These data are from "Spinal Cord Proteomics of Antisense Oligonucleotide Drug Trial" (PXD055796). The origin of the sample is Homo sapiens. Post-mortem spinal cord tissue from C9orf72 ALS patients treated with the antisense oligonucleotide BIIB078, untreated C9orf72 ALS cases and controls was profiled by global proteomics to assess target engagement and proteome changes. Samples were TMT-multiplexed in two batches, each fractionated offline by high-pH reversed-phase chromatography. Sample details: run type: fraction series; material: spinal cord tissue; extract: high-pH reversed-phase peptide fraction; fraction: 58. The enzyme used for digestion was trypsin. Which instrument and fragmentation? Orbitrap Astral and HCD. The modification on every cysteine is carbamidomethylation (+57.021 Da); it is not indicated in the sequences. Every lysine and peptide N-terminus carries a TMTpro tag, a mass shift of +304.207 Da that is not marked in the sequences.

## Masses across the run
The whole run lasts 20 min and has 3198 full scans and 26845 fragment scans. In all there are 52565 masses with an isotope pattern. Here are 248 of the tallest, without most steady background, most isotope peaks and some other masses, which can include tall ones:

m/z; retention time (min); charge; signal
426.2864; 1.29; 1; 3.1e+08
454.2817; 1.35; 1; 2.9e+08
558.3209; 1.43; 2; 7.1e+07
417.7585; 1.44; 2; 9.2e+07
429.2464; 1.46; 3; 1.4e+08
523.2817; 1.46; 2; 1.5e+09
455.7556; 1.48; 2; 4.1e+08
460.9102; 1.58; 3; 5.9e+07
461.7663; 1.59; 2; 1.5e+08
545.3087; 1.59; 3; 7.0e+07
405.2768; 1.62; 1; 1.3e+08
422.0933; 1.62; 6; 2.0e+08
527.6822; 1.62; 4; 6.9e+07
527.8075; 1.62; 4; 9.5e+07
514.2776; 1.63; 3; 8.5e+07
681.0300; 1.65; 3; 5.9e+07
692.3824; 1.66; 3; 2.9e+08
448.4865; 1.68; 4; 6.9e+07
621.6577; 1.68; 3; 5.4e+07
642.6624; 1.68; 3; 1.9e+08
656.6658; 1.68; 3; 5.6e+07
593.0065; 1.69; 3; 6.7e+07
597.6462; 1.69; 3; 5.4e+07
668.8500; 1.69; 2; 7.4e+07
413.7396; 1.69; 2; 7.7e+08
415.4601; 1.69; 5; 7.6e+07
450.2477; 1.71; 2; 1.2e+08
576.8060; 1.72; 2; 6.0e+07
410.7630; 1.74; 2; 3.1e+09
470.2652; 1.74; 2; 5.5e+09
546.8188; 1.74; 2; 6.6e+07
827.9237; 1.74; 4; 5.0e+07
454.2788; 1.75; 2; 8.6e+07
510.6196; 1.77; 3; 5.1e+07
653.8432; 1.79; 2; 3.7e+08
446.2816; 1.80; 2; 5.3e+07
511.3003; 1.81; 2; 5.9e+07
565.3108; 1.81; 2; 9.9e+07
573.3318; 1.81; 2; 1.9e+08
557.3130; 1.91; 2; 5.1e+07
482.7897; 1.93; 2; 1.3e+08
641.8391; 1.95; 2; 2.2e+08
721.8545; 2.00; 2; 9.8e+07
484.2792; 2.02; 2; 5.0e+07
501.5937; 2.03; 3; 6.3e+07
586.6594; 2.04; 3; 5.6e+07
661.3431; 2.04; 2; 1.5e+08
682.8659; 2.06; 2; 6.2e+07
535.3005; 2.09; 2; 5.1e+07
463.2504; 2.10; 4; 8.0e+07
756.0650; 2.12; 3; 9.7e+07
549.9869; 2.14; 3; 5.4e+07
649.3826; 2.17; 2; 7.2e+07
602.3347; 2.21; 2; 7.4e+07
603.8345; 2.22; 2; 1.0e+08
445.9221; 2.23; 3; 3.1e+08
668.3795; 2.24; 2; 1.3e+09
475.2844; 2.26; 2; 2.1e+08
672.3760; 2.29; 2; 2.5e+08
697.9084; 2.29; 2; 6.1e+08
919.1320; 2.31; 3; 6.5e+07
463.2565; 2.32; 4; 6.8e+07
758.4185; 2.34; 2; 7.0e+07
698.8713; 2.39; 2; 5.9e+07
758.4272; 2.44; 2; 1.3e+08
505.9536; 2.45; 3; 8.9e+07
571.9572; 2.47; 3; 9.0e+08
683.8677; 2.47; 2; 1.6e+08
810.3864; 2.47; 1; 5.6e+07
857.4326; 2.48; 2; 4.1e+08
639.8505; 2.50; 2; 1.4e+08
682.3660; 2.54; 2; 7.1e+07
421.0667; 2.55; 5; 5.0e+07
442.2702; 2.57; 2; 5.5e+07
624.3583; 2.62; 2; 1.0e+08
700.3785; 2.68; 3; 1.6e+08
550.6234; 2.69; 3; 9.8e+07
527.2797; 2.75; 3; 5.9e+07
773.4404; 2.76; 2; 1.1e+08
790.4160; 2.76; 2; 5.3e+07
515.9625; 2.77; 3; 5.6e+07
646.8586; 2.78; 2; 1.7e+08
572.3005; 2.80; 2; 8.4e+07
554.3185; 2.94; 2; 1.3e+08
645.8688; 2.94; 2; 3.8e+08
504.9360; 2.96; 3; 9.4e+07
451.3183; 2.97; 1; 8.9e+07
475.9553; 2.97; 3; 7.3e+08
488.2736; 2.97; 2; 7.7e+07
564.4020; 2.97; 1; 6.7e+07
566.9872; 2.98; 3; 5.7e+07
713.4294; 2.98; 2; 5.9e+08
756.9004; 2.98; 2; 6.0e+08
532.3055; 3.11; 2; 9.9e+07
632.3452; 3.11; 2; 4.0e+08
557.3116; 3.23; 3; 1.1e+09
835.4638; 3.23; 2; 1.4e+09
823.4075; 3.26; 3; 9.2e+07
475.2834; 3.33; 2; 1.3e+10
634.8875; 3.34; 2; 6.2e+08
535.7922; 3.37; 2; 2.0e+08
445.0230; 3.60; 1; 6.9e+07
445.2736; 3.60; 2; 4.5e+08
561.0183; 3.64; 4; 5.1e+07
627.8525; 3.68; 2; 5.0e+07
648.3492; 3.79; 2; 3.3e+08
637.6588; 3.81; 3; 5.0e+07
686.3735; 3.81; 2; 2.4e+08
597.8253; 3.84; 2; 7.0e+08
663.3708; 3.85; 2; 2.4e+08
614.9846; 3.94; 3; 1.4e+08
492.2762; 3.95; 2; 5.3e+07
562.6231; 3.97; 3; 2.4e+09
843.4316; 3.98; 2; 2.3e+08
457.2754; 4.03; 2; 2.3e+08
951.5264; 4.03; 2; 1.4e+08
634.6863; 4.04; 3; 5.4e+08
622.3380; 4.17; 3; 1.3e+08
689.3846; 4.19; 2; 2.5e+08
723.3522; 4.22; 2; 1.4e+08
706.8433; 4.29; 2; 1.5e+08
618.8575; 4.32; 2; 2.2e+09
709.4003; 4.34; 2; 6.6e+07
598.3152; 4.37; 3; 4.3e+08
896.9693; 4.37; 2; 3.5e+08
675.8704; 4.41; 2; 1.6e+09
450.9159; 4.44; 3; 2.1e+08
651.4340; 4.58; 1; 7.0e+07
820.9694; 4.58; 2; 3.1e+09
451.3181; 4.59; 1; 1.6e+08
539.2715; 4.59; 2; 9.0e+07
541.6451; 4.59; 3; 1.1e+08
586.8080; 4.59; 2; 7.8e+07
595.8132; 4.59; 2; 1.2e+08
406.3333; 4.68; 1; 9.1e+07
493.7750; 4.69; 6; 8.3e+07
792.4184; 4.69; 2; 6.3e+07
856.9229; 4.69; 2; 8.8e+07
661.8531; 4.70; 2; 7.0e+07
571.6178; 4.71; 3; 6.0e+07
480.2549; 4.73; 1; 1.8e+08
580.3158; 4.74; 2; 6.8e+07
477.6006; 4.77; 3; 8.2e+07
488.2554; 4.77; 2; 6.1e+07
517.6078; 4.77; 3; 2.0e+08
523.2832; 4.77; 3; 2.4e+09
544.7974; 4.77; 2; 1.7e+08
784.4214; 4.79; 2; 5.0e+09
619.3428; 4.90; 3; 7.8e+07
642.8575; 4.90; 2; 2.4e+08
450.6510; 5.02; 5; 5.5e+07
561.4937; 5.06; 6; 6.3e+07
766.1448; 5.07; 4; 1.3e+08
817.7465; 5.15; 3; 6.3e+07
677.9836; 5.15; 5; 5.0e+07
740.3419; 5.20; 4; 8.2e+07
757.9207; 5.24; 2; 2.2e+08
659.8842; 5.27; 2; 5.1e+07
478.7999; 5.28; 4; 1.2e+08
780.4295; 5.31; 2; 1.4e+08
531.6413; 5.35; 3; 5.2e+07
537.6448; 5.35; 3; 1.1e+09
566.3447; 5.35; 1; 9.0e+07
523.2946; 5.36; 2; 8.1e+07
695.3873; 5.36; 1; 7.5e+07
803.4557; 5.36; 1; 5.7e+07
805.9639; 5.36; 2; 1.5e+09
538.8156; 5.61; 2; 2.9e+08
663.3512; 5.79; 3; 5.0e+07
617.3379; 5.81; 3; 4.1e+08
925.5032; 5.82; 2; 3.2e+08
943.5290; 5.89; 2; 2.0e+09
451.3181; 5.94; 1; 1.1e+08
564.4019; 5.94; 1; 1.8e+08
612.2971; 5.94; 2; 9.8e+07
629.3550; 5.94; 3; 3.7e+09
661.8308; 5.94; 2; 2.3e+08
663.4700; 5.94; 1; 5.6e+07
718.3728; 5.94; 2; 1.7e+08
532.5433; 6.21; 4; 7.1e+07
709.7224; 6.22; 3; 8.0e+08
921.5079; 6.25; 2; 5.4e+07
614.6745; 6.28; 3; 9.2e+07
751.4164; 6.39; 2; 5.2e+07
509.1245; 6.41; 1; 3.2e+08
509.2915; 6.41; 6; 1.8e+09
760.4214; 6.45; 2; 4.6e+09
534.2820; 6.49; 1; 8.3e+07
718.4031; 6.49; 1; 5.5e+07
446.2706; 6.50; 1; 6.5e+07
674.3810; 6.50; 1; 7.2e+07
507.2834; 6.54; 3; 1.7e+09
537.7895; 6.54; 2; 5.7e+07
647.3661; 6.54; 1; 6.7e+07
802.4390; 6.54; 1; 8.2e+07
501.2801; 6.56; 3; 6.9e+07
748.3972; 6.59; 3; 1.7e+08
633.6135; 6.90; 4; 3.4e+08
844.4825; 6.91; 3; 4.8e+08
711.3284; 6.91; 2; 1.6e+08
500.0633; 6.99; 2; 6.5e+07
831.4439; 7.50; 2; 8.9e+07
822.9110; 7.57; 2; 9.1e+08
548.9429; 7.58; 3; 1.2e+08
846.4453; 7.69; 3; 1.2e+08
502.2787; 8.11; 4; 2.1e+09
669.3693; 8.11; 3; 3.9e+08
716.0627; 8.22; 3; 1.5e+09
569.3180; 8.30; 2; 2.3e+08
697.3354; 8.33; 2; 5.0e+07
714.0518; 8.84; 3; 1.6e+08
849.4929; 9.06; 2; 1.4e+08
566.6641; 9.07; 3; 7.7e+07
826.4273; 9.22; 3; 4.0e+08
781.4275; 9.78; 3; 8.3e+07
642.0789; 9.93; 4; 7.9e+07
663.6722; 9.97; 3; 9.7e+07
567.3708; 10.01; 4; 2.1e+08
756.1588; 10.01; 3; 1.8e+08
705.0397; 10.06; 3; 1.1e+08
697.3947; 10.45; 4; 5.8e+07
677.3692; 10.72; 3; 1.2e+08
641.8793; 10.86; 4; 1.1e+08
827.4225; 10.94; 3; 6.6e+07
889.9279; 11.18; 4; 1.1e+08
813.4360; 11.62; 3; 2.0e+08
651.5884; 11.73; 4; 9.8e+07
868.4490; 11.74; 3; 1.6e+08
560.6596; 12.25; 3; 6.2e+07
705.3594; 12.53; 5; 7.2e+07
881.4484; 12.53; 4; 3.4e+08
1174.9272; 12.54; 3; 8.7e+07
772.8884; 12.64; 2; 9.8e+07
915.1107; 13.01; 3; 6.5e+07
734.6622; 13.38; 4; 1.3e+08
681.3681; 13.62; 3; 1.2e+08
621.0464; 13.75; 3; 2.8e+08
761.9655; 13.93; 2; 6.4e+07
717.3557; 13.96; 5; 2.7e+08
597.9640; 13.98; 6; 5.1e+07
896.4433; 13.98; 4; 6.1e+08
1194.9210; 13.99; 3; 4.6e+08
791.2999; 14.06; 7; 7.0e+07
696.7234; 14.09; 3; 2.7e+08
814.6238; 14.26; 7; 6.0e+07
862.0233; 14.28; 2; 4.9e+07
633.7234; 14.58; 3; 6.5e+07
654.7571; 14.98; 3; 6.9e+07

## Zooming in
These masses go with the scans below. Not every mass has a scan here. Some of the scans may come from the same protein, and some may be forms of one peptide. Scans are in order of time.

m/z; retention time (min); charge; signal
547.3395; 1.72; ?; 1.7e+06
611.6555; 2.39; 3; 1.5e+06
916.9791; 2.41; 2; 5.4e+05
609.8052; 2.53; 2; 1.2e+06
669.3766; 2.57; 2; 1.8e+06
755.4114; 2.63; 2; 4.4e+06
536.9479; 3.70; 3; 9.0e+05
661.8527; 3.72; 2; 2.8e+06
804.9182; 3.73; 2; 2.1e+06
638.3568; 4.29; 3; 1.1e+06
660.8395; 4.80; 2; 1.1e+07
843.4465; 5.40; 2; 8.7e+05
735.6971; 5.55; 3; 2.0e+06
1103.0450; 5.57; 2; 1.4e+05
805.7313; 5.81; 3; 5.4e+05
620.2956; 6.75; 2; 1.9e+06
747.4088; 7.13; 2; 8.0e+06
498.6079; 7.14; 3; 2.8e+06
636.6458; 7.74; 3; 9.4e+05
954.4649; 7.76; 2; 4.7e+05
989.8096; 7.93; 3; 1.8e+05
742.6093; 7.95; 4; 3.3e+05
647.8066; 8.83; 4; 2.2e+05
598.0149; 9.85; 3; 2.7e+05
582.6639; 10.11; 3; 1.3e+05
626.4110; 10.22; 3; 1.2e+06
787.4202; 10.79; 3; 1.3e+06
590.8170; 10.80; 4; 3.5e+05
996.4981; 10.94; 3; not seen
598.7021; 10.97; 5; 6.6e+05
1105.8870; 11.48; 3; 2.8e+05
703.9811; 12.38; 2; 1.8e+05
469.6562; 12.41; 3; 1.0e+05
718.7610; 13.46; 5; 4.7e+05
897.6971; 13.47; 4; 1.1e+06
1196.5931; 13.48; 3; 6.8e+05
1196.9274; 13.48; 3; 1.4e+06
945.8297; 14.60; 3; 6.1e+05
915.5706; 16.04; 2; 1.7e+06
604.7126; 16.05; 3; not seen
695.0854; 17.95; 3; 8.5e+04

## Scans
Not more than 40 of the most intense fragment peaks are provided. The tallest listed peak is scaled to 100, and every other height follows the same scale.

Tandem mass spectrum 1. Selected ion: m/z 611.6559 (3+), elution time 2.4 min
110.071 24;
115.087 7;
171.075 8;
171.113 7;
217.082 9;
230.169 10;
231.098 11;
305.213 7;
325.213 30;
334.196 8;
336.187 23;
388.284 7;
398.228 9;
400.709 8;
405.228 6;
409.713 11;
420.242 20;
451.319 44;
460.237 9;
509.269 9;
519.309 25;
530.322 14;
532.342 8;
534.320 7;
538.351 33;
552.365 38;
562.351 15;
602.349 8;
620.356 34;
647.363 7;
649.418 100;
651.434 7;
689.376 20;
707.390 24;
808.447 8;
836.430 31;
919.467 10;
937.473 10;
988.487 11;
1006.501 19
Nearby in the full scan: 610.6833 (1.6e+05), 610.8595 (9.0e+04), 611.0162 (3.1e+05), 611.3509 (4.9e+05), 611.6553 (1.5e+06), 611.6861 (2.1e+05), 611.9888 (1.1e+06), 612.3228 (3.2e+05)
Peaks accounted for: 217.082 is internal-SE | 231.098 is internal-ET | 305.213 is intact tag | 325.213 is y3^2+ | 405.228 is y4^2+ | 420.242 is b1 | 451.319 is y1 | 519.309 is b2 | 552.365 is y2 | 602.349 is b3-18 | 620.356 is b3 | 649.418 is y3 | 689.376 is b4-18 | 707.390 is b4 | 836.430 is b5 | 919.467 is b6-18 | 937.473 is b6 | 1006.501 is b7-18
Putative peptide: DVTSETSCPTK (prob. 99%)

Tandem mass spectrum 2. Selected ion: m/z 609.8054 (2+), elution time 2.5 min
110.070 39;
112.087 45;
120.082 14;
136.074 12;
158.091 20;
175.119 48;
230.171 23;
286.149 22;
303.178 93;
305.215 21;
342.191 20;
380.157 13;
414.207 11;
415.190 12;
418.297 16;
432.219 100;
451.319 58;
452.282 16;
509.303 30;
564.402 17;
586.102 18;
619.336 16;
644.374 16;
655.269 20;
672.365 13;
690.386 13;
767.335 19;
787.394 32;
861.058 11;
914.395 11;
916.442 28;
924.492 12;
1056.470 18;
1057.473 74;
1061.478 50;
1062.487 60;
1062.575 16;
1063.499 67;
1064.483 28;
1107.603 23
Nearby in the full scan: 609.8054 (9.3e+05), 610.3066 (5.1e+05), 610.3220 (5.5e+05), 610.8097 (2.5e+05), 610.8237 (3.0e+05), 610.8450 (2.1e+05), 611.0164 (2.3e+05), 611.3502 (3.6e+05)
Peaks accounted for: 112.087 is imm. R-17 | 120.082 is imm. F | 136.074 is imm. Y | 158.091 is y1-17 | 175.119 is y1 | 286.149 is y2-17 | 303.178 is y2 | 305.215 is intact tag | 414.207 is y3-18 | 415.190 is y3-17 | 432.219 is y3 | 452.282 is b1 | 509.303 is b2 | 644.374 is a3 | 672.365 is b3 | 767.335 is y6 | 787.394 is b4 | 916.442 is b5
Putative peptide: FGYDEQR (prob. 99%)

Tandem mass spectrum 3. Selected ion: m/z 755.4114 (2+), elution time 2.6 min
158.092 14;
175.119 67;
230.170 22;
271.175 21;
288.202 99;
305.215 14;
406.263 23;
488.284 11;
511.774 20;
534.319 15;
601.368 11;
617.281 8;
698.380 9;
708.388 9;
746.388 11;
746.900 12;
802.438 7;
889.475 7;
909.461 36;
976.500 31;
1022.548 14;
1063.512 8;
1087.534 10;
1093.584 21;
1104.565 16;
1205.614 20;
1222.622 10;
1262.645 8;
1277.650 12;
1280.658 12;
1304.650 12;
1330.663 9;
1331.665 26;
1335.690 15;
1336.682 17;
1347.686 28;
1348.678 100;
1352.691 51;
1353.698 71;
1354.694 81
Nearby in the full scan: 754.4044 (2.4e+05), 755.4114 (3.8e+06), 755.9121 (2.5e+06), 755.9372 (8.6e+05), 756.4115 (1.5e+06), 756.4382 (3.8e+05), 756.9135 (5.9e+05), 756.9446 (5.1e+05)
Peaks accounted for: 158.092 is y1-17 | 175.119 is y1 | 271.175 is y2-17 | 288.202 is y2 | 305.215 is intact tag | 406.263 is b1 | 488.284 is y4 | 534.319 is b2 | 601.368 is y5 | 698.380 is y6-17 | 708.388 is b4 | 746.900 is precursor-17^2+ | 802.438 is y7 | 889.475 is y8 | 909.461 is b6 | 976.500 is y9 | 1022.548 is b7 | 1087.534 is y10-17 | 1093.584 is b8 | 1104.565 is y10 | 1205.614 is b9-17 | 1222.622 is b9 | 1335.690 is b10
Putative peptide: TQSSSNLAELR (prob. 99%)

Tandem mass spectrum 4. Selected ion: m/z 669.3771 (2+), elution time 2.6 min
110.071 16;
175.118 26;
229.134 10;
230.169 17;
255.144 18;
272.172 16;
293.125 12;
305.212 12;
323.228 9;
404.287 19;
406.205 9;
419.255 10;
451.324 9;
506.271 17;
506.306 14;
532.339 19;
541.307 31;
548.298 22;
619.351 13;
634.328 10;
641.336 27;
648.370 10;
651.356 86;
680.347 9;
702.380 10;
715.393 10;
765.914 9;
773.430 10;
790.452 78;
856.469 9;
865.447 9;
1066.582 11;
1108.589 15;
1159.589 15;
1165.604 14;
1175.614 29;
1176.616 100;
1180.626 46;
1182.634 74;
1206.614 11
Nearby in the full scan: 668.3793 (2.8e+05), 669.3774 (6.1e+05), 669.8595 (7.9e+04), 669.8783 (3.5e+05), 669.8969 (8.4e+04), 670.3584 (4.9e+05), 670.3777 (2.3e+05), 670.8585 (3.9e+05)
Peaks accounted for: 175.118 is y1 | 255.144 is y2-17 | 272.172 is y2 | 305.212 is intact tag | 406.205 is internal-PGPGP | 419.255 is b2 | 548.298 is b3 | 619.351 is y6-17 | 702.380 is b5 | 773.430 is y8-17 | 790.452 is y8 | 1066.582 is b9
Putative peptide: GGEPGPGPLPR (prob. 99%)

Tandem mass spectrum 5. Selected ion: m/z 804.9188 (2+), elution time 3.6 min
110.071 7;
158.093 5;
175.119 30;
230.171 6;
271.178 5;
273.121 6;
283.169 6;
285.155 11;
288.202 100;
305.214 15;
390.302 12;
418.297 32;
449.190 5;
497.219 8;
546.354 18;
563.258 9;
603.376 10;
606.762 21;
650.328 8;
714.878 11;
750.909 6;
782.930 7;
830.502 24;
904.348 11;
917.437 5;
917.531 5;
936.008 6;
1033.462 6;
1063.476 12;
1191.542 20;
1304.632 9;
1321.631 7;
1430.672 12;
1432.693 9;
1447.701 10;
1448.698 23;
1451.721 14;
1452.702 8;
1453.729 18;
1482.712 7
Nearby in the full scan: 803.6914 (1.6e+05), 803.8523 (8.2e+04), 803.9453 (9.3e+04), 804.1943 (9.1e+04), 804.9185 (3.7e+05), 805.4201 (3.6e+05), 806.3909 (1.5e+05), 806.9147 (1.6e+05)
Peaks accounted for: 158.093 is y1-17 | 175.119 is y1 | 271.178 is y2-17 | 285.155 is internal-QGV | 288.202 is y2 | 305.214 is intact tag | 390.302 is a1 | 418.297 is b1 | 546.354 is b2 | 563.258 is y4 | 603.376 is b3 | 830.502 is b5 | 917.531 is b6 | 1063.476 is y9 | 1191.542 is y10 | 1321.631 is b9
Putative peptide: LQGVQSECDLR (prob. 99%)

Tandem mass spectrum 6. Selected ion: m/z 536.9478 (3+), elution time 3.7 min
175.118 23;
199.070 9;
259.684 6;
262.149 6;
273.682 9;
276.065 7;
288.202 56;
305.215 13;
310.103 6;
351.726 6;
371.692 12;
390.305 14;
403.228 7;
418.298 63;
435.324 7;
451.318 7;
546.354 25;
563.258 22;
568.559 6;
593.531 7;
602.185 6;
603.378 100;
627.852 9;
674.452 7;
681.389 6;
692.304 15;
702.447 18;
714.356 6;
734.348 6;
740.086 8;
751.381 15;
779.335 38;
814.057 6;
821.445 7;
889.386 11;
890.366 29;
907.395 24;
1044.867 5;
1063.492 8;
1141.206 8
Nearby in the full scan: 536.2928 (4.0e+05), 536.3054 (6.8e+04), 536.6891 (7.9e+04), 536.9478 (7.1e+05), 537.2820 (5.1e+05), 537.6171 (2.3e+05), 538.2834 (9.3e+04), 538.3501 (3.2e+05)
The same neutral mass as scan 5, in a different charge state and at about the same time. The peaks in common include that scan's b1, b2, b3, y1, y2, y4 and y9.
Peaks accounted for: 175.118 is y1 | 276.065 is internal-CD | 288.202 is y2 | 305.215 is intact tag | 390.305 is a1 | 403.228 is y3 | 418.298 is b1 | 546.354 is b2 | 563.258 is y4 | 603.378 is b3 | 674.452 is a4 | 692.304 is y5 | 702.447 is b4 | 779.335 is y6 | 889.386 is y7-18 | 890.366 is y7-17 | 907.395 is y7 | 1063.492 is y9
Putative peptide: LQGVQSECDLR (prob. 99%)

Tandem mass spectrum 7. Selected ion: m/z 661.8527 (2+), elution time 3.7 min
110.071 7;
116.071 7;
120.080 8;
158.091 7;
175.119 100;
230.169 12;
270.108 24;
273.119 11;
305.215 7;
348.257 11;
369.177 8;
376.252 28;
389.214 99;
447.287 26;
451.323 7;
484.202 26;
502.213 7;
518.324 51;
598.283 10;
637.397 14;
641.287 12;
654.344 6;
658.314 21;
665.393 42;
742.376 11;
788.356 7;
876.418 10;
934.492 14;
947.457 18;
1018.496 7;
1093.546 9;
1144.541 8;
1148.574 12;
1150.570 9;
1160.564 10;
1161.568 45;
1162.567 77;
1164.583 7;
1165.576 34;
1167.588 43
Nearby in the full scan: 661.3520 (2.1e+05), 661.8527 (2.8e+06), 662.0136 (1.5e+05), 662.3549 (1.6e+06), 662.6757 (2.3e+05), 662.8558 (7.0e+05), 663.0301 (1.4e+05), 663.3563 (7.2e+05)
Peaks accounted for: 120.080 is imm. F | 158.091 is y1-17 | 175.119 is y1 | 270.108 is internal-PGD | 273.119 is y2-17 | 305.215 is intact tag | 348.257 is a1 | 369.177 is internal-PGDV | 376.252 is b1 | 389.214 is y3 | 447.287 is b2 | 484.202 is internal-PGDVD | 518.324 is b3 | 637.397 is a4 | 641.287 is y6-17 | 658.314 is y6 | 665.393 is b4 | 788.356 is y7-17 | 876.418 is y8 | 934.492 is b7 | 947.457 is y9
Putative peptide: AAAFPGDVDR (prob. 99%)

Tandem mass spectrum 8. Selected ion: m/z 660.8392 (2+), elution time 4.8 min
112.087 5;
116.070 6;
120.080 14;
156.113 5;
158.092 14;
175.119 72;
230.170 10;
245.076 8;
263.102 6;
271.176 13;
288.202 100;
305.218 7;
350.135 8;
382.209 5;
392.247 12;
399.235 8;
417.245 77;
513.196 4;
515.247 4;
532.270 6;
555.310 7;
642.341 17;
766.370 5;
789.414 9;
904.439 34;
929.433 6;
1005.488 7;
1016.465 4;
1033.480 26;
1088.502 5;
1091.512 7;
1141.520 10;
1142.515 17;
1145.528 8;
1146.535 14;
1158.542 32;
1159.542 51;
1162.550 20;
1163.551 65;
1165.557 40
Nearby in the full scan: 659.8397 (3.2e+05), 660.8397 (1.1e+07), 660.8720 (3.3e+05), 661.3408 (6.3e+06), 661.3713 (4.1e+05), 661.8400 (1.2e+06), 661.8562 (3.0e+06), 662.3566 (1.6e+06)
Peaks accounted for: 112.087 is imm. R-17 | 120.080 is imm. F | 158.092 is y1-17 | 175.119 is y1 | 245.076 is internal-DE | 263.102 is internal-FD | 271.176 is y2-17 | 288.202 is y2 | 350.135 is internal-SFD | 392.247 is b1 | 399.235 is y3-18 | 417.245 is y3 | 513.196 is internal-YSFD | 515.247 is y4-17 | 532.270 is y4 | 555.310 is b2 | 642.341 is b3 | 766.370 is y6 | 789.414 is b4 | 904.439 is b5 | 929.433 is y7 | 1005.488 is a6 | 1033.480 is b6
Putative peptide: SYSFDEIR (prob. 99%)

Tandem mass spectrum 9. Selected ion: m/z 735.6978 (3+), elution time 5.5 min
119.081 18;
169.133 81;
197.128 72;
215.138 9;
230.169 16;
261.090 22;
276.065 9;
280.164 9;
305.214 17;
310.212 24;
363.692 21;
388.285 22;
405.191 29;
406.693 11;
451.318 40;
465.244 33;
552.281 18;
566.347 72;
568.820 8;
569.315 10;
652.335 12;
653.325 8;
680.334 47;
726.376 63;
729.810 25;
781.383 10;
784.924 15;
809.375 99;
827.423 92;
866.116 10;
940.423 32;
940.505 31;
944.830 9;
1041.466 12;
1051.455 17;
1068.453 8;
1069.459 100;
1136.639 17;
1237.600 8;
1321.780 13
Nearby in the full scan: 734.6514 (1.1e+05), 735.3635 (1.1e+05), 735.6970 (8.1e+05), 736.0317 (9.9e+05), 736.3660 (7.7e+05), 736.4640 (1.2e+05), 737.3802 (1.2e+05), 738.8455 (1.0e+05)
Peaks accounted for: 169.133 is internal-PV-28 | 197.128 is internal-PV | 215.138 is internal-IT | 261.090 is internal-EM | 276.065 is internal-CD | 305.214 is intact tag | 310.212 is internal-PVI | 363.692 is y3^2+ | 451.318 is y1 | 465.244 is b1 | 552.281 is b2 | 566.347 is y2 | 568.820 is y7^2+ | 652.335 is a3 | 680.334 is b3 | 726.376 is y3 | 781.383 is a4 | 809.375 is b4 | 827.423 is y4 | 940.423 is b5 | 940.505 is y5 | 1041.466 is a6 | 1051.455 is b6-18 | 1069.459 is b6 | 1136.639 is y7
Putative peptide: CSQEMEPVITCDK (prob. 99%)

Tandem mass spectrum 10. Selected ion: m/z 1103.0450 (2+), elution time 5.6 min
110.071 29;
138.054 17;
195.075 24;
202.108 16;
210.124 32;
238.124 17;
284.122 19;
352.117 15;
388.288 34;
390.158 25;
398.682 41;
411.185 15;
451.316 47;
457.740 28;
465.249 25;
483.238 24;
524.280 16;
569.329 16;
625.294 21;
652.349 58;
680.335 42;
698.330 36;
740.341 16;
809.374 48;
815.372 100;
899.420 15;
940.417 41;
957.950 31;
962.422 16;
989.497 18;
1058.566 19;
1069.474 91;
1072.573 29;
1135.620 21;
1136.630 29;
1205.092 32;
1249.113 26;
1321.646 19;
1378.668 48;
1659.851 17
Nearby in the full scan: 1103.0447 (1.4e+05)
The same neutral mass as scan 9, in a different charge state and at about the same time. Recurring here: scan 9's b1, b3, b4, b5, b6, y1 and y7.
Peaks accounted for: 451.316 is y1 | 465.249 is b1 | 524.280 is a2 | 652.349 is a3 | 680.335 is b3 | 809.374 is b4 | 940.417 is b5 | 1069.474 is b6 | 1136.630 is y7 | 1378.668 is b9
Putative peptide: CSQEMEPVITCDK (prob. 99%)

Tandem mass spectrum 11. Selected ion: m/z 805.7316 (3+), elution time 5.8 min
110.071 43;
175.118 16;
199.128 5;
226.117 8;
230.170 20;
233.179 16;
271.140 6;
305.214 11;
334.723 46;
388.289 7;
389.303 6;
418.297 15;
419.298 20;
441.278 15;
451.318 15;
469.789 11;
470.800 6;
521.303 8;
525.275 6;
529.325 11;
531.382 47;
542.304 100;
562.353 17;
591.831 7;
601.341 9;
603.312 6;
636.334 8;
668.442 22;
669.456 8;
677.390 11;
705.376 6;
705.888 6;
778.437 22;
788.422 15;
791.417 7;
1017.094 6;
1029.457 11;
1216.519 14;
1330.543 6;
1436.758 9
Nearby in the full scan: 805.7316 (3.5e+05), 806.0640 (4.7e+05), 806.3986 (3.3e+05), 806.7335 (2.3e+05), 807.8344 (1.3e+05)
Peaks accounted for: 110.071 is imm. H | 175.118 is y1 | 226.117 is internal-PQ | 271.140 is internal-VNG | 305.214 is intact tag | 334.723 is b3^2+ | 418.297 is b1 | 441.278 is b5^2+ | 469.789 is b6^2+ | 525.275 is y5-17 | 531.382 is b2 | 542.304 is y5 | 591.831 is b8-18^2+ | 668.442 is b3 | 1029.457 is y10 | 1330.543 is y13
Putative peptide: ILHVNGFN(deam)GEGGEEDPQAAR (prob. 55%)

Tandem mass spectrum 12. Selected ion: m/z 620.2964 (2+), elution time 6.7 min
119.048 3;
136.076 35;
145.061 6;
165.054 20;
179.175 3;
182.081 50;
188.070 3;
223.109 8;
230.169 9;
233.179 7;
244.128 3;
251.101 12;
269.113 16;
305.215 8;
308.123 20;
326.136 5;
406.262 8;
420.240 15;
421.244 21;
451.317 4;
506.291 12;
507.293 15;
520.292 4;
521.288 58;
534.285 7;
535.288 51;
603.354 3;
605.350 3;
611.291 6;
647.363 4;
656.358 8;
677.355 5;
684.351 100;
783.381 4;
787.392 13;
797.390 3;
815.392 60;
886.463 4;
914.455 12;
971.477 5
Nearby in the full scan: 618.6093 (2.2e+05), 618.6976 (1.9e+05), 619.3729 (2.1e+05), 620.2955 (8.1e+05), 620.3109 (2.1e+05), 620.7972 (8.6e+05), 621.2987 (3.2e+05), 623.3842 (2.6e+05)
Peaks accounted for: 136.076 is imm. Y | 145.061 is internal-GS | 182.081 is y1 | 244.128 is internal-VGS | 251.101 is y2-18 | 269.113 is y2 | 305.215 is intact tag | 308.123 is y3-18 | 326.136 is y3 | 406.262 is b1 | 521.288 is b2 | 611.291 is precursor-18^2+ | 656.358 is a3 | 684.351 is b3 | 787.392 is a4 | 815.392 is b4 | 886.463 is a5 | 914.455 is b5 | 971.477 is b6
Putative peptide: TDYMVGSY (prob. 99%)

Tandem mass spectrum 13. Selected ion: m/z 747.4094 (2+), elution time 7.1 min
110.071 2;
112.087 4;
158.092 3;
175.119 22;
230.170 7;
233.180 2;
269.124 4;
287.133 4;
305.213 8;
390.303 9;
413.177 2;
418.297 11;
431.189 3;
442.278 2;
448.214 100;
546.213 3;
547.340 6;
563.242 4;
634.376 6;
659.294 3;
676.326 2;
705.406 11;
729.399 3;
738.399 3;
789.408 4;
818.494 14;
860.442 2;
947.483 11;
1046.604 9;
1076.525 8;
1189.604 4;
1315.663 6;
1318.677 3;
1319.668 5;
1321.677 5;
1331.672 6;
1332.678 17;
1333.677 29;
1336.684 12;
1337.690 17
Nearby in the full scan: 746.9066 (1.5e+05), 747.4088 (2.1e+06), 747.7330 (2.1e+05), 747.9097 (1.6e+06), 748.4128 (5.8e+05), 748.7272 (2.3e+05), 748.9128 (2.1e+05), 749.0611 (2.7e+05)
Peaks accounted for: 112.087 is imm. R-17 | 158.092 is y1-17 | 175.119 is y1 | 287.133 is y2-17 | 305.213 is intact tag | 390.303 is a1 | 418.297 is b1 | 431.189 is y4-17 | 448.214 is y4 | 546.213 is y5-17 | 547.340 is b2 | 563.242 is y5 | 634.376 is b3 | 659.294 is y6-17 | 676.326 is y6 | 705.406 is b4 | 738.399 is precursor-18^2+ | 789.408 is y7 | 818.494 is b5 | 860.442 is y8 | 947.483 is y9 | 1046.604 is b7 | 1076.525 is y10
Putative peptide: IESALLDGSER (prob. 99%)

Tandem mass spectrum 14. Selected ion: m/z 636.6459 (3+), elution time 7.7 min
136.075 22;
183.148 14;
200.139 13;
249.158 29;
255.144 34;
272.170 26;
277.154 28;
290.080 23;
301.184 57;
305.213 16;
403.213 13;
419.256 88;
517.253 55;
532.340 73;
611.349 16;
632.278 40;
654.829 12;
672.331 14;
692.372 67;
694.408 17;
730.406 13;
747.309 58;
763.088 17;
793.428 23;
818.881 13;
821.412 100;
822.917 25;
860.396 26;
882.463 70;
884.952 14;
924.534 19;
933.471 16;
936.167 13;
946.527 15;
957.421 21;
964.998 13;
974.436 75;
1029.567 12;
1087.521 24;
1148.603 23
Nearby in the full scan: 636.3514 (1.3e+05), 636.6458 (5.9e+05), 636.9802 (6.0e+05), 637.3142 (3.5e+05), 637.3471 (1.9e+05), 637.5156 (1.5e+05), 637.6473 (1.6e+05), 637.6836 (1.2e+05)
Peaks accounted for: 255.144 is y2-17 | 272.170 is y2 | 290.080 is internal-CE | 305.213 is intact tag | 403.213 is y3 | 419.256 is b1 | 517.253 is y4 | 532.340 is b2 | 632.278 is y5 | 692.372 is b3 | 747.309 is y6 | 821.412 is b4 | 860.396 is y7 | 974.436 is y8 | 1087.521 is y9
Putative peptide: NLCEININ(deam)DNMPR (prob. 99%)

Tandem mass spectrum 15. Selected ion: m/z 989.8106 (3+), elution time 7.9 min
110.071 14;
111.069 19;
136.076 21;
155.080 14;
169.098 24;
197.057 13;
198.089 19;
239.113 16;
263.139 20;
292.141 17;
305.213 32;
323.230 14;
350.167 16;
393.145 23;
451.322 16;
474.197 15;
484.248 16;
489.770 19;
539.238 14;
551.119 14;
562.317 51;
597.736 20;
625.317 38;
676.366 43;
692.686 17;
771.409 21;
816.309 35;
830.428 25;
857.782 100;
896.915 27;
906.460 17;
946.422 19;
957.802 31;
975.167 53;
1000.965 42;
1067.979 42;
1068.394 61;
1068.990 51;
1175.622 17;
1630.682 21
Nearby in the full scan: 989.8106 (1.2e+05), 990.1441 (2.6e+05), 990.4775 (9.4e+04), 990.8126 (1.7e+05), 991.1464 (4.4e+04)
Peaks accounted for: 110.071 is imm. H | 292.141 is internal-PGH | 305.213 is intact tag | 451.322 is y1 | 484.248 is b6^2+ | 562.317 is b2 | 625.317 is b10^2+ | 676.366 is b3 | 830.428 is b5 | 896.915 is b16^2+ | 1000.965 is y17^2+ | 1175.622 is y7
Putative peptide: QENPGHPGGAGGGEQDFMSDLMK (prob. 90%)

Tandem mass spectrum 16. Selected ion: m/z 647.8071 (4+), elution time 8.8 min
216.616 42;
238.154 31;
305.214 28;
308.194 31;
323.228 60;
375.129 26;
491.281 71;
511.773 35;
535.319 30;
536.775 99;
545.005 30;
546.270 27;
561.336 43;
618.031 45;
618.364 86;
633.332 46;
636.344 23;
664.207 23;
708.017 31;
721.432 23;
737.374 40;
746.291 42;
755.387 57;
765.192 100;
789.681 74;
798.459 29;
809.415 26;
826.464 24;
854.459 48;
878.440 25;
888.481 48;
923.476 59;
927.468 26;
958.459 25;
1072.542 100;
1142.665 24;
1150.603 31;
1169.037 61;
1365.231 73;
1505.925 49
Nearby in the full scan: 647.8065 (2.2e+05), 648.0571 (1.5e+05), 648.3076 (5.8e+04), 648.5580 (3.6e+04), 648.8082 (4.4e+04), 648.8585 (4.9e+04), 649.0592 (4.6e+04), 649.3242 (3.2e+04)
Peaks accounted for: 305.214 is intact tag | 491.281 is b2 | 536.775 is y10^2+ | 561.336 is y5 | 737.374 is b4-18 | 755.387 is b4 | 826.464 is a5 | 854.459 is b5 | 878.440 is y8 | 958.459 is y9-17 | 1072.542 is y10
Putative peptide: EGYTVCVDCQPPAMN(deam)SVSLR (prob. 60%)

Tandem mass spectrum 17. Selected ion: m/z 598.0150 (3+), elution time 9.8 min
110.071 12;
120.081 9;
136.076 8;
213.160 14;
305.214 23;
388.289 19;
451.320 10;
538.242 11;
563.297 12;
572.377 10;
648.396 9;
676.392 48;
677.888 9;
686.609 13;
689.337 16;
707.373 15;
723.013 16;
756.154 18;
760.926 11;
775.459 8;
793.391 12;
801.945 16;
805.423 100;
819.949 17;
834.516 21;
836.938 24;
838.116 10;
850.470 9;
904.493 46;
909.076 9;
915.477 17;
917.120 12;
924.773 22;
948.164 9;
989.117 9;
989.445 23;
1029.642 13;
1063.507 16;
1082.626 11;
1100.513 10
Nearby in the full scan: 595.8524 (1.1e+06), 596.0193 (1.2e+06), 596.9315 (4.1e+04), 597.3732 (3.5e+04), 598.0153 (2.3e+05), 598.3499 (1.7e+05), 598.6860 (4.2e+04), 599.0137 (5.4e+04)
Peaks accounted for: 305.214 is intact tag | 451.320 is y1 | 563.297 is b2 | 648.396 is a3 | 676.392 is b3 | 775.459 is y4 | 805.423 is b4 | 904.493 is b5
Putative peptide: EELEVLVQD(-h2o)K (prob. 85%)

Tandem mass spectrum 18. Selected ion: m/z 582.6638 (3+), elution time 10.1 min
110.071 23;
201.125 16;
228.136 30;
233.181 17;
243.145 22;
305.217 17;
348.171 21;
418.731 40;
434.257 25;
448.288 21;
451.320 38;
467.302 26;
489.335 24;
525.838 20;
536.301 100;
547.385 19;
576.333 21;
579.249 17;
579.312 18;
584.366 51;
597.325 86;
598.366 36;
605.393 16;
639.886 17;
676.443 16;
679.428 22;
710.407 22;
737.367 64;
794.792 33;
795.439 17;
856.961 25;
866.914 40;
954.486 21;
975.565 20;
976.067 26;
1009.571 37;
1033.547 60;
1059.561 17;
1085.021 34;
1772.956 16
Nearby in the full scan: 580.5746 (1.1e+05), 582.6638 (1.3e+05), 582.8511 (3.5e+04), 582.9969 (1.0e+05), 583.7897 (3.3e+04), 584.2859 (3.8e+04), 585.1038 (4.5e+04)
Peaks accounted for: 305.217 is intact tag | 434.257 is b1 | 451.320 is y1 | 547.385 is y2-17 | 579.312 is b2-18 | 597.325 is b2 | 679.428 is y3 | 710.407 is b3 | 954.486 is b5
Putative peptide: EYLEDIDLK (prob. 99%)

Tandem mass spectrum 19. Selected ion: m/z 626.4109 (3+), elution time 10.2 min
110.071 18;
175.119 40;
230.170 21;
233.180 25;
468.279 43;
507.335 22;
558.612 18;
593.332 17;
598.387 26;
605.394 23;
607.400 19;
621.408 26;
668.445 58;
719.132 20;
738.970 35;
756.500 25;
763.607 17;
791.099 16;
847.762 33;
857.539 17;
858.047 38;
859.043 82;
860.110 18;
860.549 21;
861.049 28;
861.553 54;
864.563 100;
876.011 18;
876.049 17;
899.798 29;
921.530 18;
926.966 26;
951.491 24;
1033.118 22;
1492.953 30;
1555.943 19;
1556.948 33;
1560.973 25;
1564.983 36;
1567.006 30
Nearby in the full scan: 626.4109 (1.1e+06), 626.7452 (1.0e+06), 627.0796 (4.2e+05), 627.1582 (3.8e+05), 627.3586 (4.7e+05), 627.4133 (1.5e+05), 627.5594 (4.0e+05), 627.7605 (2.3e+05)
Peaks accounted for: 175.119 is y1 | 468.279 is b1 | 507.335 is b3^2+ | 605.394 is b5^2+ | 668.445 is y6 | 738.970 is b8^2+ | 864.563 is y8
Putative peptide: YIKPVPGLLLR (prob. 99%)

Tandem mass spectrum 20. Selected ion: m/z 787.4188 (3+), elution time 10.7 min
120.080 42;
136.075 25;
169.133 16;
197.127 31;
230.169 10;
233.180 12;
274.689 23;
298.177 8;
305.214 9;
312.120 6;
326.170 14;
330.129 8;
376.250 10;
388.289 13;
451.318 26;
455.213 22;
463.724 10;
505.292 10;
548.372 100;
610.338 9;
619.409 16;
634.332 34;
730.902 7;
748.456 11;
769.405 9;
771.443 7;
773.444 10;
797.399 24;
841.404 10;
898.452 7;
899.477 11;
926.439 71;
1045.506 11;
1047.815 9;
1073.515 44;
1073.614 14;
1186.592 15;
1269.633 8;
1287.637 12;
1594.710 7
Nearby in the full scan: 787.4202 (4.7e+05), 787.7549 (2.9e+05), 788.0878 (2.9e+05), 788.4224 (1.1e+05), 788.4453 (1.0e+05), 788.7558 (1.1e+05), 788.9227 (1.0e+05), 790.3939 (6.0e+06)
Peaks accounted for: 120.080 is imm. F | 136.075 is imm. Y | 169.133 is internal-PV-28 | 197.127 is internal-PV | 274.689 is y2^2+ | 298.177 is internal-TPV | 305.214 is intact tag | 312.120 is internal-EEA-18 | 326.170 is internal-PVE | 330.129 is internal-EEA | 376.250 is b1 | 451.318 is y1 | 455.213 is internal-PVEE | 505.292 is b2 | 548.372 is y2 | 619.409 is y3 | 634.332 is b3 | 748.456 is y4 | 769.405 is a4 | 797.399 is b4 | 898.452 is a5 | 926.439 is b5 | 1073.515 is b6 | 1073.614 is y7 | 1186.592 is b7 | 1269.633 is b8-18 | 1287.637 is b8
Putative peptide: AEEYEFLTPVEEAPK (prob. 99%)

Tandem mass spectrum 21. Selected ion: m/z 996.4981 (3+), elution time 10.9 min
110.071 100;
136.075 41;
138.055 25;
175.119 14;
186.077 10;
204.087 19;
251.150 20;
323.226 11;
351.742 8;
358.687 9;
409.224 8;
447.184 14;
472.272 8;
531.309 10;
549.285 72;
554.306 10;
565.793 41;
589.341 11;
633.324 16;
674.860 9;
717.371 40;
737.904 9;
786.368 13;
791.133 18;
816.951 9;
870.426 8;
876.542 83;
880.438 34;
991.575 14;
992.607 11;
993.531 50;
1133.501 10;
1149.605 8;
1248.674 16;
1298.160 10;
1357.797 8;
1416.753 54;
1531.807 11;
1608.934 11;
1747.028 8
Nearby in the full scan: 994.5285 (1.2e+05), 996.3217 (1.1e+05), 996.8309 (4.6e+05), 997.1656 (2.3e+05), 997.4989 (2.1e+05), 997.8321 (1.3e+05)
Peaks accounted for: 110.071 is imm. H | 136.075 is imm. Y | 175.119 is y1 | 251.150 is internal-LH | 549.285 is b2 | 565.793 is b7^2+ | 717.371 is b4 | 786.368 is b10^2+ | 870.426 is b12^2+ | 876.542 is y8 | 880.438 is b5 | 991.575 is y9 | 993.531 is b6 | 1248.674 is y12 | 1416.753 is y14 | 1531.807 is y15
Putative peptide: EDPAYLHYYDPAGAEDPLGAIHLR (prob. 90%)

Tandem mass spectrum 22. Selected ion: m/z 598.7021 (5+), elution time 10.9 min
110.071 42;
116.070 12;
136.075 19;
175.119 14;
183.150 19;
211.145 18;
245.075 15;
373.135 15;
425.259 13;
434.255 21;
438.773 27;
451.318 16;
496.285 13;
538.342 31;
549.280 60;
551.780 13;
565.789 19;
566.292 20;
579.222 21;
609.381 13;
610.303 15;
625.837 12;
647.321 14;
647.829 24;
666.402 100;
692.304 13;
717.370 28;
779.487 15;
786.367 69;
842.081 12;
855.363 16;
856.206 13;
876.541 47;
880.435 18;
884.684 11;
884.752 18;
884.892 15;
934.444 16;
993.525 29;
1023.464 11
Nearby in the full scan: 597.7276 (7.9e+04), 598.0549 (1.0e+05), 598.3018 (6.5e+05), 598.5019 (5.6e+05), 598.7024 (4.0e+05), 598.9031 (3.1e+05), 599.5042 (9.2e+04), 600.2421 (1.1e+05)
Peaks accounted for: 110.071 is imm. H | 136.075 is imm. Y | 175.119 is y1 | 183.150 is internal-PL-28 | 211.145 is internal-PL | 245.075 is internal-ED | 373.135 is internal-GAED | 425.259 is y3 | 434.255 is b1 | 438.773 is y8^2+ | 496.285 is y9^2+ | 538.342 is y4 | 549.280 is b2 | 565.789 is b7^2+ | 566.292 is b7^2+ 13C | 579.222 is internal-HYYD | 609.381 is y5 | 647.321 is b8^2+ | 666.402 is y6 | 717.370 is b4 | 779.487 is y7 | 786.367 is b10^2+ | 876.541 is y8 | 880.435 is b5 | 934.444 is b14^2+ | 993.525 is b6
Putative peptide: EDPAYLHYYDPAGAEDPLGAIHLR selected as M+2 (prob. 99%)

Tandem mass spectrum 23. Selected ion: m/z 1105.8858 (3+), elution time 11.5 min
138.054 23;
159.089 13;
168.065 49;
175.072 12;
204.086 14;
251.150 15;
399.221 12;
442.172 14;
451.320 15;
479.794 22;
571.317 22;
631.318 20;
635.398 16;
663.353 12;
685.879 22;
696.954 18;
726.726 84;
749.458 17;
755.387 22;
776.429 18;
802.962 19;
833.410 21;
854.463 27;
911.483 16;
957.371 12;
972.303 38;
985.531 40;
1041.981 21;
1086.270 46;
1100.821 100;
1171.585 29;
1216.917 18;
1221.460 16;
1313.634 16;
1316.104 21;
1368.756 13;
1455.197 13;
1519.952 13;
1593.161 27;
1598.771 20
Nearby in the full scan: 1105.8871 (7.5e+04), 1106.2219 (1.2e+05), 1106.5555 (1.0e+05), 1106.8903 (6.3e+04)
Peaks accounted for: 451.320 is y1 | 755.387 is b4 | 854.463 is b5 | 911.483 is b6 | 985.531 is y6
Putative peptide: GTYEVGLEDNIGSNTEVFTYN(deam)AANK (prob. 30%); else GTYEVGLEDNIGSNTEVFTYNAAN(deam)K (prob. 25%)
The fragments leave the site open.

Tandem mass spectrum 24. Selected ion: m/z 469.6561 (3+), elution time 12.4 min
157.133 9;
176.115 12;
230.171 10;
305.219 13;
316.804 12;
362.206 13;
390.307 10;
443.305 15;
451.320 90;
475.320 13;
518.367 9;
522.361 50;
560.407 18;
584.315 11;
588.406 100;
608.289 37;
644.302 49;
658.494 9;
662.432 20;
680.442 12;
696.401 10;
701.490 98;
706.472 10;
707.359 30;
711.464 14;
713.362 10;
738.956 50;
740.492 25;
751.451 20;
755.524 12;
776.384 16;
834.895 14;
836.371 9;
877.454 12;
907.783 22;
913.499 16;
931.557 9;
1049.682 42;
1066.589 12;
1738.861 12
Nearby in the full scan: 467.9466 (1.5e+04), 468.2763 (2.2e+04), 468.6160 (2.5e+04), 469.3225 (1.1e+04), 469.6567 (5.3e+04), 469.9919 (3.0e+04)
Peaks accounted for: 390.307 is a1 | 451.320 is y1 | 475.320 is b2 | 522.361 is y2 | 560.407 is a3 | 588.406 is b3 | 701.490 is b4 | 706.472 is y4
Putative peptide: IGLLLAAK (prob. 95%)

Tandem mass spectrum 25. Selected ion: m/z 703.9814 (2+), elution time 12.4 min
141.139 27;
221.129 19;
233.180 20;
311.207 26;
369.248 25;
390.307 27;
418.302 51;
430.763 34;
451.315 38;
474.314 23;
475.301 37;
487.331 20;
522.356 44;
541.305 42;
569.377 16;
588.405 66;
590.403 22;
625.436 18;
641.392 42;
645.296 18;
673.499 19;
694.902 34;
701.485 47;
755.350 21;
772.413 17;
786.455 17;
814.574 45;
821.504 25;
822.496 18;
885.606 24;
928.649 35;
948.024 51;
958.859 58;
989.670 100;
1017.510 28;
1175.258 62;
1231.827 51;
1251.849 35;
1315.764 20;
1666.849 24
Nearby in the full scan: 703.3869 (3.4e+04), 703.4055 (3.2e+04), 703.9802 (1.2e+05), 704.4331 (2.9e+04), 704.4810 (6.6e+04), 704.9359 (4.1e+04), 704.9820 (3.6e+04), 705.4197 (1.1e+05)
The same neutral mass as scan 24, in a different charge state and at about the same time. Shared peaks include that scan's b3, b4, y1 and y2.
Peaks accounted for: 369.248 is internal-LLAA | 390.307 is a1 | 418.302 is b1 | 451.315 is y1 | 522.356 is y2 | 588.405 is b3 | 701.485 is b4 | 814.574 is b5 | 885.606 is b6 | 989.670 is y7
Putative peptide: IGLLLAAK (prob. 98%)

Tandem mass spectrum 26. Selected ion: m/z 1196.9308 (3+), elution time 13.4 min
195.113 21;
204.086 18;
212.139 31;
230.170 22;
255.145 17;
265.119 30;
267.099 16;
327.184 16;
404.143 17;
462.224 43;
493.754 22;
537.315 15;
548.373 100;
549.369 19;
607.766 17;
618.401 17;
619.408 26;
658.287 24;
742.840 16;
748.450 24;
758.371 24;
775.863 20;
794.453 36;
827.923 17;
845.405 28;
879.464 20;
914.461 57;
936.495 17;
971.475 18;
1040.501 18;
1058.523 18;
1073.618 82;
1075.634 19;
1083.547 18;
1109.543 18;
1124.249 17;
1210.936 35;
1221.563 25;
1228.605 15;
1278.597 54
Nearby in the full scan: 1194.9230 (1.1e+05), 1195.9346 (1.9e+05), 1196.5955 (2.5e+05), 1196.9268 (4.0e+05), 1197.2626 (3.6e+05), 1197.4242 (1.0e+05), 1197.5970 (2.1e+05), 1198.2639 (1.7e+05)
Peaks accounted for: 537.315 is y7^2+ | 548.373 is y2 | 619.408 is y3 | 748.450 is y4 | 914.461 is b5 | 971.475 is b6 | 1040.501 is b7-18 | 1058.523 is b7 | 1073.618 is y7 | 1221.563 is b8 | 1278.597 is b9
Putative peptide: TDYMVGSYGPRAEEYEFLTPVEEAPK selected as M+2 (prob. 90%)

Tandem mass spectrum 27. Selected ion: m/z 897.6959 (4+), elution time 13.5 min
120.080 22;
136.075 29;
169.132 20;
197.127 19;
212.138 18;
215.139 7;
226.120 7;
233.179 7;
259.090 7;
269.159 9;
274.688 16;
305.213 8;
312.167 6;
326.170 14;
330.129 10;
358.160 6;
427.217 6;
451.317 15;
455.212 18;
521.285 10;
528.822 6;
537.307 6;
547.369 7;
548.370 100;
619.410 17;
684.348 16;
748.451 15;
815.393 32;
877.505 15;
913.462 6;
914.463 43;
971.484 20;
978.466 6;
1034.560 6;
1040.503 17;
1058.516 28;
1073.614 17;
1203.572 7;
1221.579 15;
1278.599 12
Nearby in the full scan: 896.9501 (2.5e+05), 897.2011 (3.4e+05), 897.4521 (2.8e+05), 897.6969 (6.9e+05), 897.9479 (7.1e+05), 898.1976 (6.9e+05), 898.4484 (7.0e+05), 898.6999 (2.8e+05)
Peaks accounted for: 120.080 is imm. F | 136.075 is imm. Y | 169.132 is internal-PV-28 | 197.127 is internal-PV | 215.139 is internal-LT | 259.090 is internal-EE | 274.688 is y2^2+ | 305.213 is intact tag | 326.170 is internal-PVE | 330.129 is internal-AEE | 358.160 is internal-VEE | 427.217 is internal-TPVE | 451.317 is y1 | 455.212 is internal-PVEE | 521.285 is b2 | 537.307 is y7^2+ | 548.370 is y2 | 619.410 is y3 | 684.348 is b3 | 748.451 is y4 | 815.393 is b4 | 877.505 is y5 | 914.463 is b5 | 971.484 is b6 | 1040.503 is b7-18 | 1058.516 is b7 | 1073.614 is y7 | 1203.572 is b8-18 | 1221.579 is b8 | 1278.599 is b9
Putative peptide: TDYMVGSYGPRAEEYEFLTPVEEAPK selected as M+1 (prob. 90%)

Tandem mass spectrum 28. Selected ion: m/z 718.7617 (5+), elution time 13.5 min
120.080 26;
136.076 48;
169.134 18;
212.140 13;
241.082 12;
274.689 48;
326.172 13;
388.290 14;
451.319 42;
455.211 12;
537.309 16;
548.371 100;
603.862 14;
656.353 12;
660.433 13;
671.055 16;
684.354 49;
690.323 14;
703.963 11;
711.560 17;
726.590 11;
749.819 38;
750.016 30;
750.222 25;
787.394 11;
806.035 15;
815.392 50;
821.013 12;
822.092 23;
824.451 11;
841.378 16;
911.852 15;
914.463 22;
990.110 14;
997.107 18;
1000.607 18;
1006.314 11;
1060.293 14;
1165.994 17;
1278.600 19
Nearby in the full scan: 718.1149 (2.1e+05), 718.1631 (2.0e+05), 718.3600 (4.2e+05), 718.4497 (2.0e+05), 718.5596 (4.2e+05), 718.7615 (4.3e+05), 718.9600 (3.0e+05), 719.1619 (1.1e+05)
Peaks accounted for: 120.080 is imm. F | 136.076 is imm. Y | 274.689 is y2^2+ | 326.172 is internal-PVE | 451.319 is y1 | 455.211 is internal-PVEE | 537.309 is y7^2+ | 548.371 is y2 | 656.353 is a3 | 684.354 is b3 | 787.394 is a4 | 815.392 is b4 | 914.463 is b5 | 1278.600 is b9
Putative peptide: TDYMVGSYGPRAEEYEFLTPVEEAPK selected as M+3 (prob. 90%)

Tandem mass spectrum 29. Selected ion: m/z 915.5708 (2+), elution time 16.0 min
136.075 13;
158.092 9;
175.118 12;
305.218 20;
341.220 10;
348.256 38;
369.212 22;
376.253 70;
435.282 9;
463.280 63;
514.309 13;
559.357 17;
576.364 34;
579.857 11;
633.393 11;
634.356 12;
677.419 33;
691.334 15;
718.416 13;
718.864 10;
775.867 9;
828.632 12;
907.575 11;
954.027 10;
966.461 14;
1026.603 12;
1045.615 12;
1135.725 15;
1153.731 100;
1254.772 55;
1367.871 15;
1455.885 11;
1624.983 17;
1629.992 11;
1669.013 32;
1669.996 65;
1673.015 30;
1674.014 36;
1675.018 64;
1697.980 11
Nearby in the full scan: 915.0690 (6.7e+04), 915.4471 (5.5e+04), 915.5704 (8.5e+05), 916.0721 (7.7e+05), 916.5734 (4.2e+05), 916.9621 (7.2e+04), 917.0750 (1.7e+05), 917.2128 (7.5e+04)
Peaks accounted for: 158.092 is y1-17 | 175.118 is y1 | 348.256 is a1 | 369.212 is internal-ITPG | 376.253 is b1 | 435.282 is a2 | 463.280 is b2 | 559.357 is y5 | 576.364 is b3 | 677.419 is b4 | 1045.615 is b8 | 1135.725 is y11-18 | 1153.731 is y11 | 1254.772 is y12 | 1367.871 is y13
Putative peptide: ASITPGTILIILTGR (prob. 99%)

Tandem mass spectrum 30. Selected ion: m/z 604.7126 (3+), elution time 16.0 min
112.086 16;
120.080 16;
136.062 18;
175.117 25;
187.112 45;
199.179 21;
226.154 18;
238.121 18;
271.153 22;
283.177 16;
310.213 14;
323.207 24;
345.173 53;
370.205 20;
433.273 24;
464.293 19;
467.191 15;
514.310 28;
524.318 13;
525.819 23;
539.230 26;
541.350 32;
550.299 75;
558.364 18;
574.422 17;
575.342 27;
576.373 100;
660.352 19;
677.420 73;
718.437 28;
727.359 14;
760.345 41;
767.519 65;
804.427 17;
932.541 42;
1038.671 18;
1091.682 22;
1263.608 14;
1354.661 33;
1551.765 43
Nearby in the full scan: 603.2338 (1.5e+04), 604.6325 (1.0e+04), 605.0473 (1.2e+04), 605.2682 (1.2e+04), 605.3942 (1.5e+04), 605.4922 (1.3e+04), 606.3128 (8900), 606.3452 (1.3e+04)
Against scan 29, this peptide measures about 18.01 Da lighter. The peaks in common include scan 29's b3, b4 and y1. Moved by the same mass: that scan's y5 to 541.350.
Peaks accounted for: 112.086 is imm. R-17 | 175.117 is y1 | 310.213 is internal-ILT(-h2o) | 524.318 is y5-17 | 541.350 is y5 | 558.364 is b3-18 | 576.373 is b3 | 677.420 is b4 | 767.519 is y7 | 932.541 is b7 | 1038.671 is y10
Putative peptide: ASITPGTILIILT(-h2o)GR (prob. 85%)

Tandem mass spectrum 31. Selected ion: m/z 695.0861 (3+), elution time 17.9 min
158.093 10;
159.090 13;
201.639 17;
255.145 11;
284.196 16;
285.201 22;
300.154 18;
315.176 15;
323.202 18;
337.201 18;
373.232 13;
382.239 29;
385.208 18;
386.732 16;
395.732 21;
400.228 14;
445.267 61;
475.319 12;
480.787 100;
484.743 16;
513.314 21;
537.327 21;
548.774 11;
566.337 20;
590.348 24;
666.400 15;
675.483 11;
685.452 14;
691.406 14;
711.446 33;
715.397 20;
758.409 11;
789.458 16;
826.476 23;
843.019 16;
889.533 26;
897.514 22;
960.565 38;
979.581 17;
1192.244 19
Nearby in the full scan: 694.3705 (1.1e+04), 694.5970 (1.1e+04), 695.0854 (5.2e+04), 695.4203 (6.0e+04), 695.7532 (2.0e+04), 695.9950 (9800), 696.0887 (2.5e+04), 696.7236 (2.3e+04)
Peaks accounted for: 158.093 is y1-17 | 255.145 is y2-17 | 284.196 is internal-VAL | 300.154 is internal-LAD | 385.208 is internal-ADVV | 400.228 is y3 | 475.319 is b2 | 513.314 is y4 | 590.348 is b3 | 691.406 is b4 | 711.446 is y6 | 826.476 is y7 | 889.533 is b6 | 897.514 is y8 | 960.565 is b7
Putative peptide: GLDTVVALLADVVLQPR (prob. 99%)

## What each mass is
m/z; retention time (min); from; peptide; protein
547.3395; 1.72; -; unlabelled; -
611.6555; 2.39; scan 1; DVTSETSCPTK; PDZD8
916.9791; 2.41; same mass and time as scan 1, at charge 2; DVTSETSCPTK; PDZD8
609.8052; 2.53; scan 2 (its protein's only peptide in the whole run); FGYDEQR; ATG3 (rests on one peptide)
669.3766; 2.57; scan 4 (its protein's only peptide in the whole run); GGEPGPGPLPR; DMWD (rests on one peptide)
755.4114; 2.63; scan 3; TQSSSNLAELR; PIK3R1
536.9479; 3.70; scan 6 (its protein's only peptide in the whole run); LQGVQSECDLR; EMILIN3 (rests on one peptide)
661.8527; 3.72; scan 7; AAAFPGDVDR; PYGM
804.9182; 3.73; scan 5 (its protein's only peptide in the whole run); LQGVQSECDLR; EMILIN3 (rests on one peptide)
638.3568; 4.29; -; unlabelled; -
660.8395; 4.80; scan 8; SYSFDEIR; NAMPT
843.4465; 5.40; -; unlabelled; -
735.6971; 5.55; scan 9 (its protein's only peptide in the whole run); CSQEMEPVITCDK; SGCE (rests on one peptide)
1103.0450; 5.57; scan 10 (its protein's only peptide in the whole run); CSQEMEPVITCDK; SGCE (rests on one peptide)
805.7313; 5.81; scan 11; ILHVNGFN(deam)GEGGEEDPQAAR (uncertain); GNAS, if the peptide is right
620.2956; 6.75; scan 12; TDYMVGSY; ARHGDIA
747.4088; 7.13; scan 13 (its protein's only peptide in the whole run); IESALLDGSER; NID2 (rests on one peptide)
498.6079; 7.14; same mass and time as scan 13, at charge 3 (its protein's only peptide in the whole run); IESALLDGSER; NID2 (rests on one peptide)
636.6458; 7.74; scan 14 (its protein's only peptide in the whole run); NLCEININ(deam)DNMPR; WDR91 (rests on one peptide)
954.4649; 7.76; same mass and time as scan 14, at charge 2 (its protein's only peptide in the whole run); NLCEININ(deam)DNMPR; WDR91 (rests on one peptide)
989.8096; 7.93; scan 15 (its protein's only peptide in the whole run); QENPGHPGGAGGGEQDFMSDLMK; APBB1IP (rests on one peptide)
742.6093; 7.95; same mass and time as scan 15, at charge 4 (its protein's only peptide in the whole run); QENPGHPGGAGGGEQDFMSDLMK; APBB1IP (rests on one peptide)
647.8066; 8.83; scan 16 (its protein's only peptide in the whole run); EGYTVCVDCQPPAMN(deam)SVSLR (uncertain); SBSPON, if the peptide is right (rests on one peptide)
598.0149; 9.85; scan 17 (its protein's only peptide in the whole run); EELEVLVQD(-h2o)K; CRMP1 (rests on one peptide)
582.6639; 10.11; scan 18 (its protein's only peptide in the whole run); EYLEDIDLK; PRXL2A (rests on one peptide)
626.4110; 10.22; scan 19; YIKPVPGLLLR; PDZD8
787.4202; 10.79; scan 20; AEEYEFLTPVEEAPK; ARHGDIA
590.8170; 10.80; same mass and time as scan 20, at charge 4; AEEYEFLTPVEEAPK; ARHGDIA
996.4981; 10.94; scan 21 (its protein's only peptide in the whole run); EDPAYLHYYDPAGAEDPLGAIHLR; PLEK (rests on one peptide)
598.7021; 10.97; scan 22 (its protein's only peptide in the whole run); EDPAYLHYYDPAGAEDPLGAIHLR selected as M+2; PLEK (rests on one peptide)
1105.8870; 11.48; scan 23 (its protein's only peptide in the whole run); GTYEVGLEDNIGSNTEVFTYN(deam)AANK (only a guess); NID2, if the peptide is right (rests on one peptide)
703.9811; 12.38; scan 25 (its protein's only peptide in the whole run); IGLLLAAK; OMA1 (rests on one peptide)
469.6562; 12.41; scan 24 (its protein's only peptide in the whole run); IGLLLAAK; OMA1 (rests on one peptide)
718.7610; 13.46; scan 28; TDYMVGSYGPRAEEYEFLTPVEEAPK selected as M+3; ARHGDIA
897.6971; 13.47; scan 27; TDYMVGSYGPRAEEYEFLTPVEEAPK selected as M+1; ARHGDIA
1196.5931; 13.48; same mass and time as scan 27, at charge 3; TDYMVGSYGPRAEEYEFLTPVEEAPK selected as M+1; ARHGDIA
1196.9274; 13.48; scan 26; TDYMVGSYGPRAEEYEFLTPVEEAPK selected as M+2; ARHGDIA
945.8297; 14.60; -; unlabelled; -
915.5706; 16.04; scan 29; ASITPGTILIILTGR; RPL6
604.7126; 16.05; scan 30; ASITPGTILIILT(-h2o)GR; RPL6
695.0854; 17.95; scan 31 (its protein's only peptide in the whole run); GLDTVVALLADVVLQPR; PMPCA (rests on one peptide)

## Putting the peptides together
- Scans 1 and 19: 2 peptides of PDZ domain-containing protein 8 (PDZD8, Q8NEN9). These scans cover residues 47-57 and 660-670 of its 1154 residues.
- Scans 12, 20, 26, 27 and 28: 3 peptides of Rho GDP-dissociation inhibitor 1 (ARHGDIA, P52565). These scans cover residues 142-167 of its 204 residues.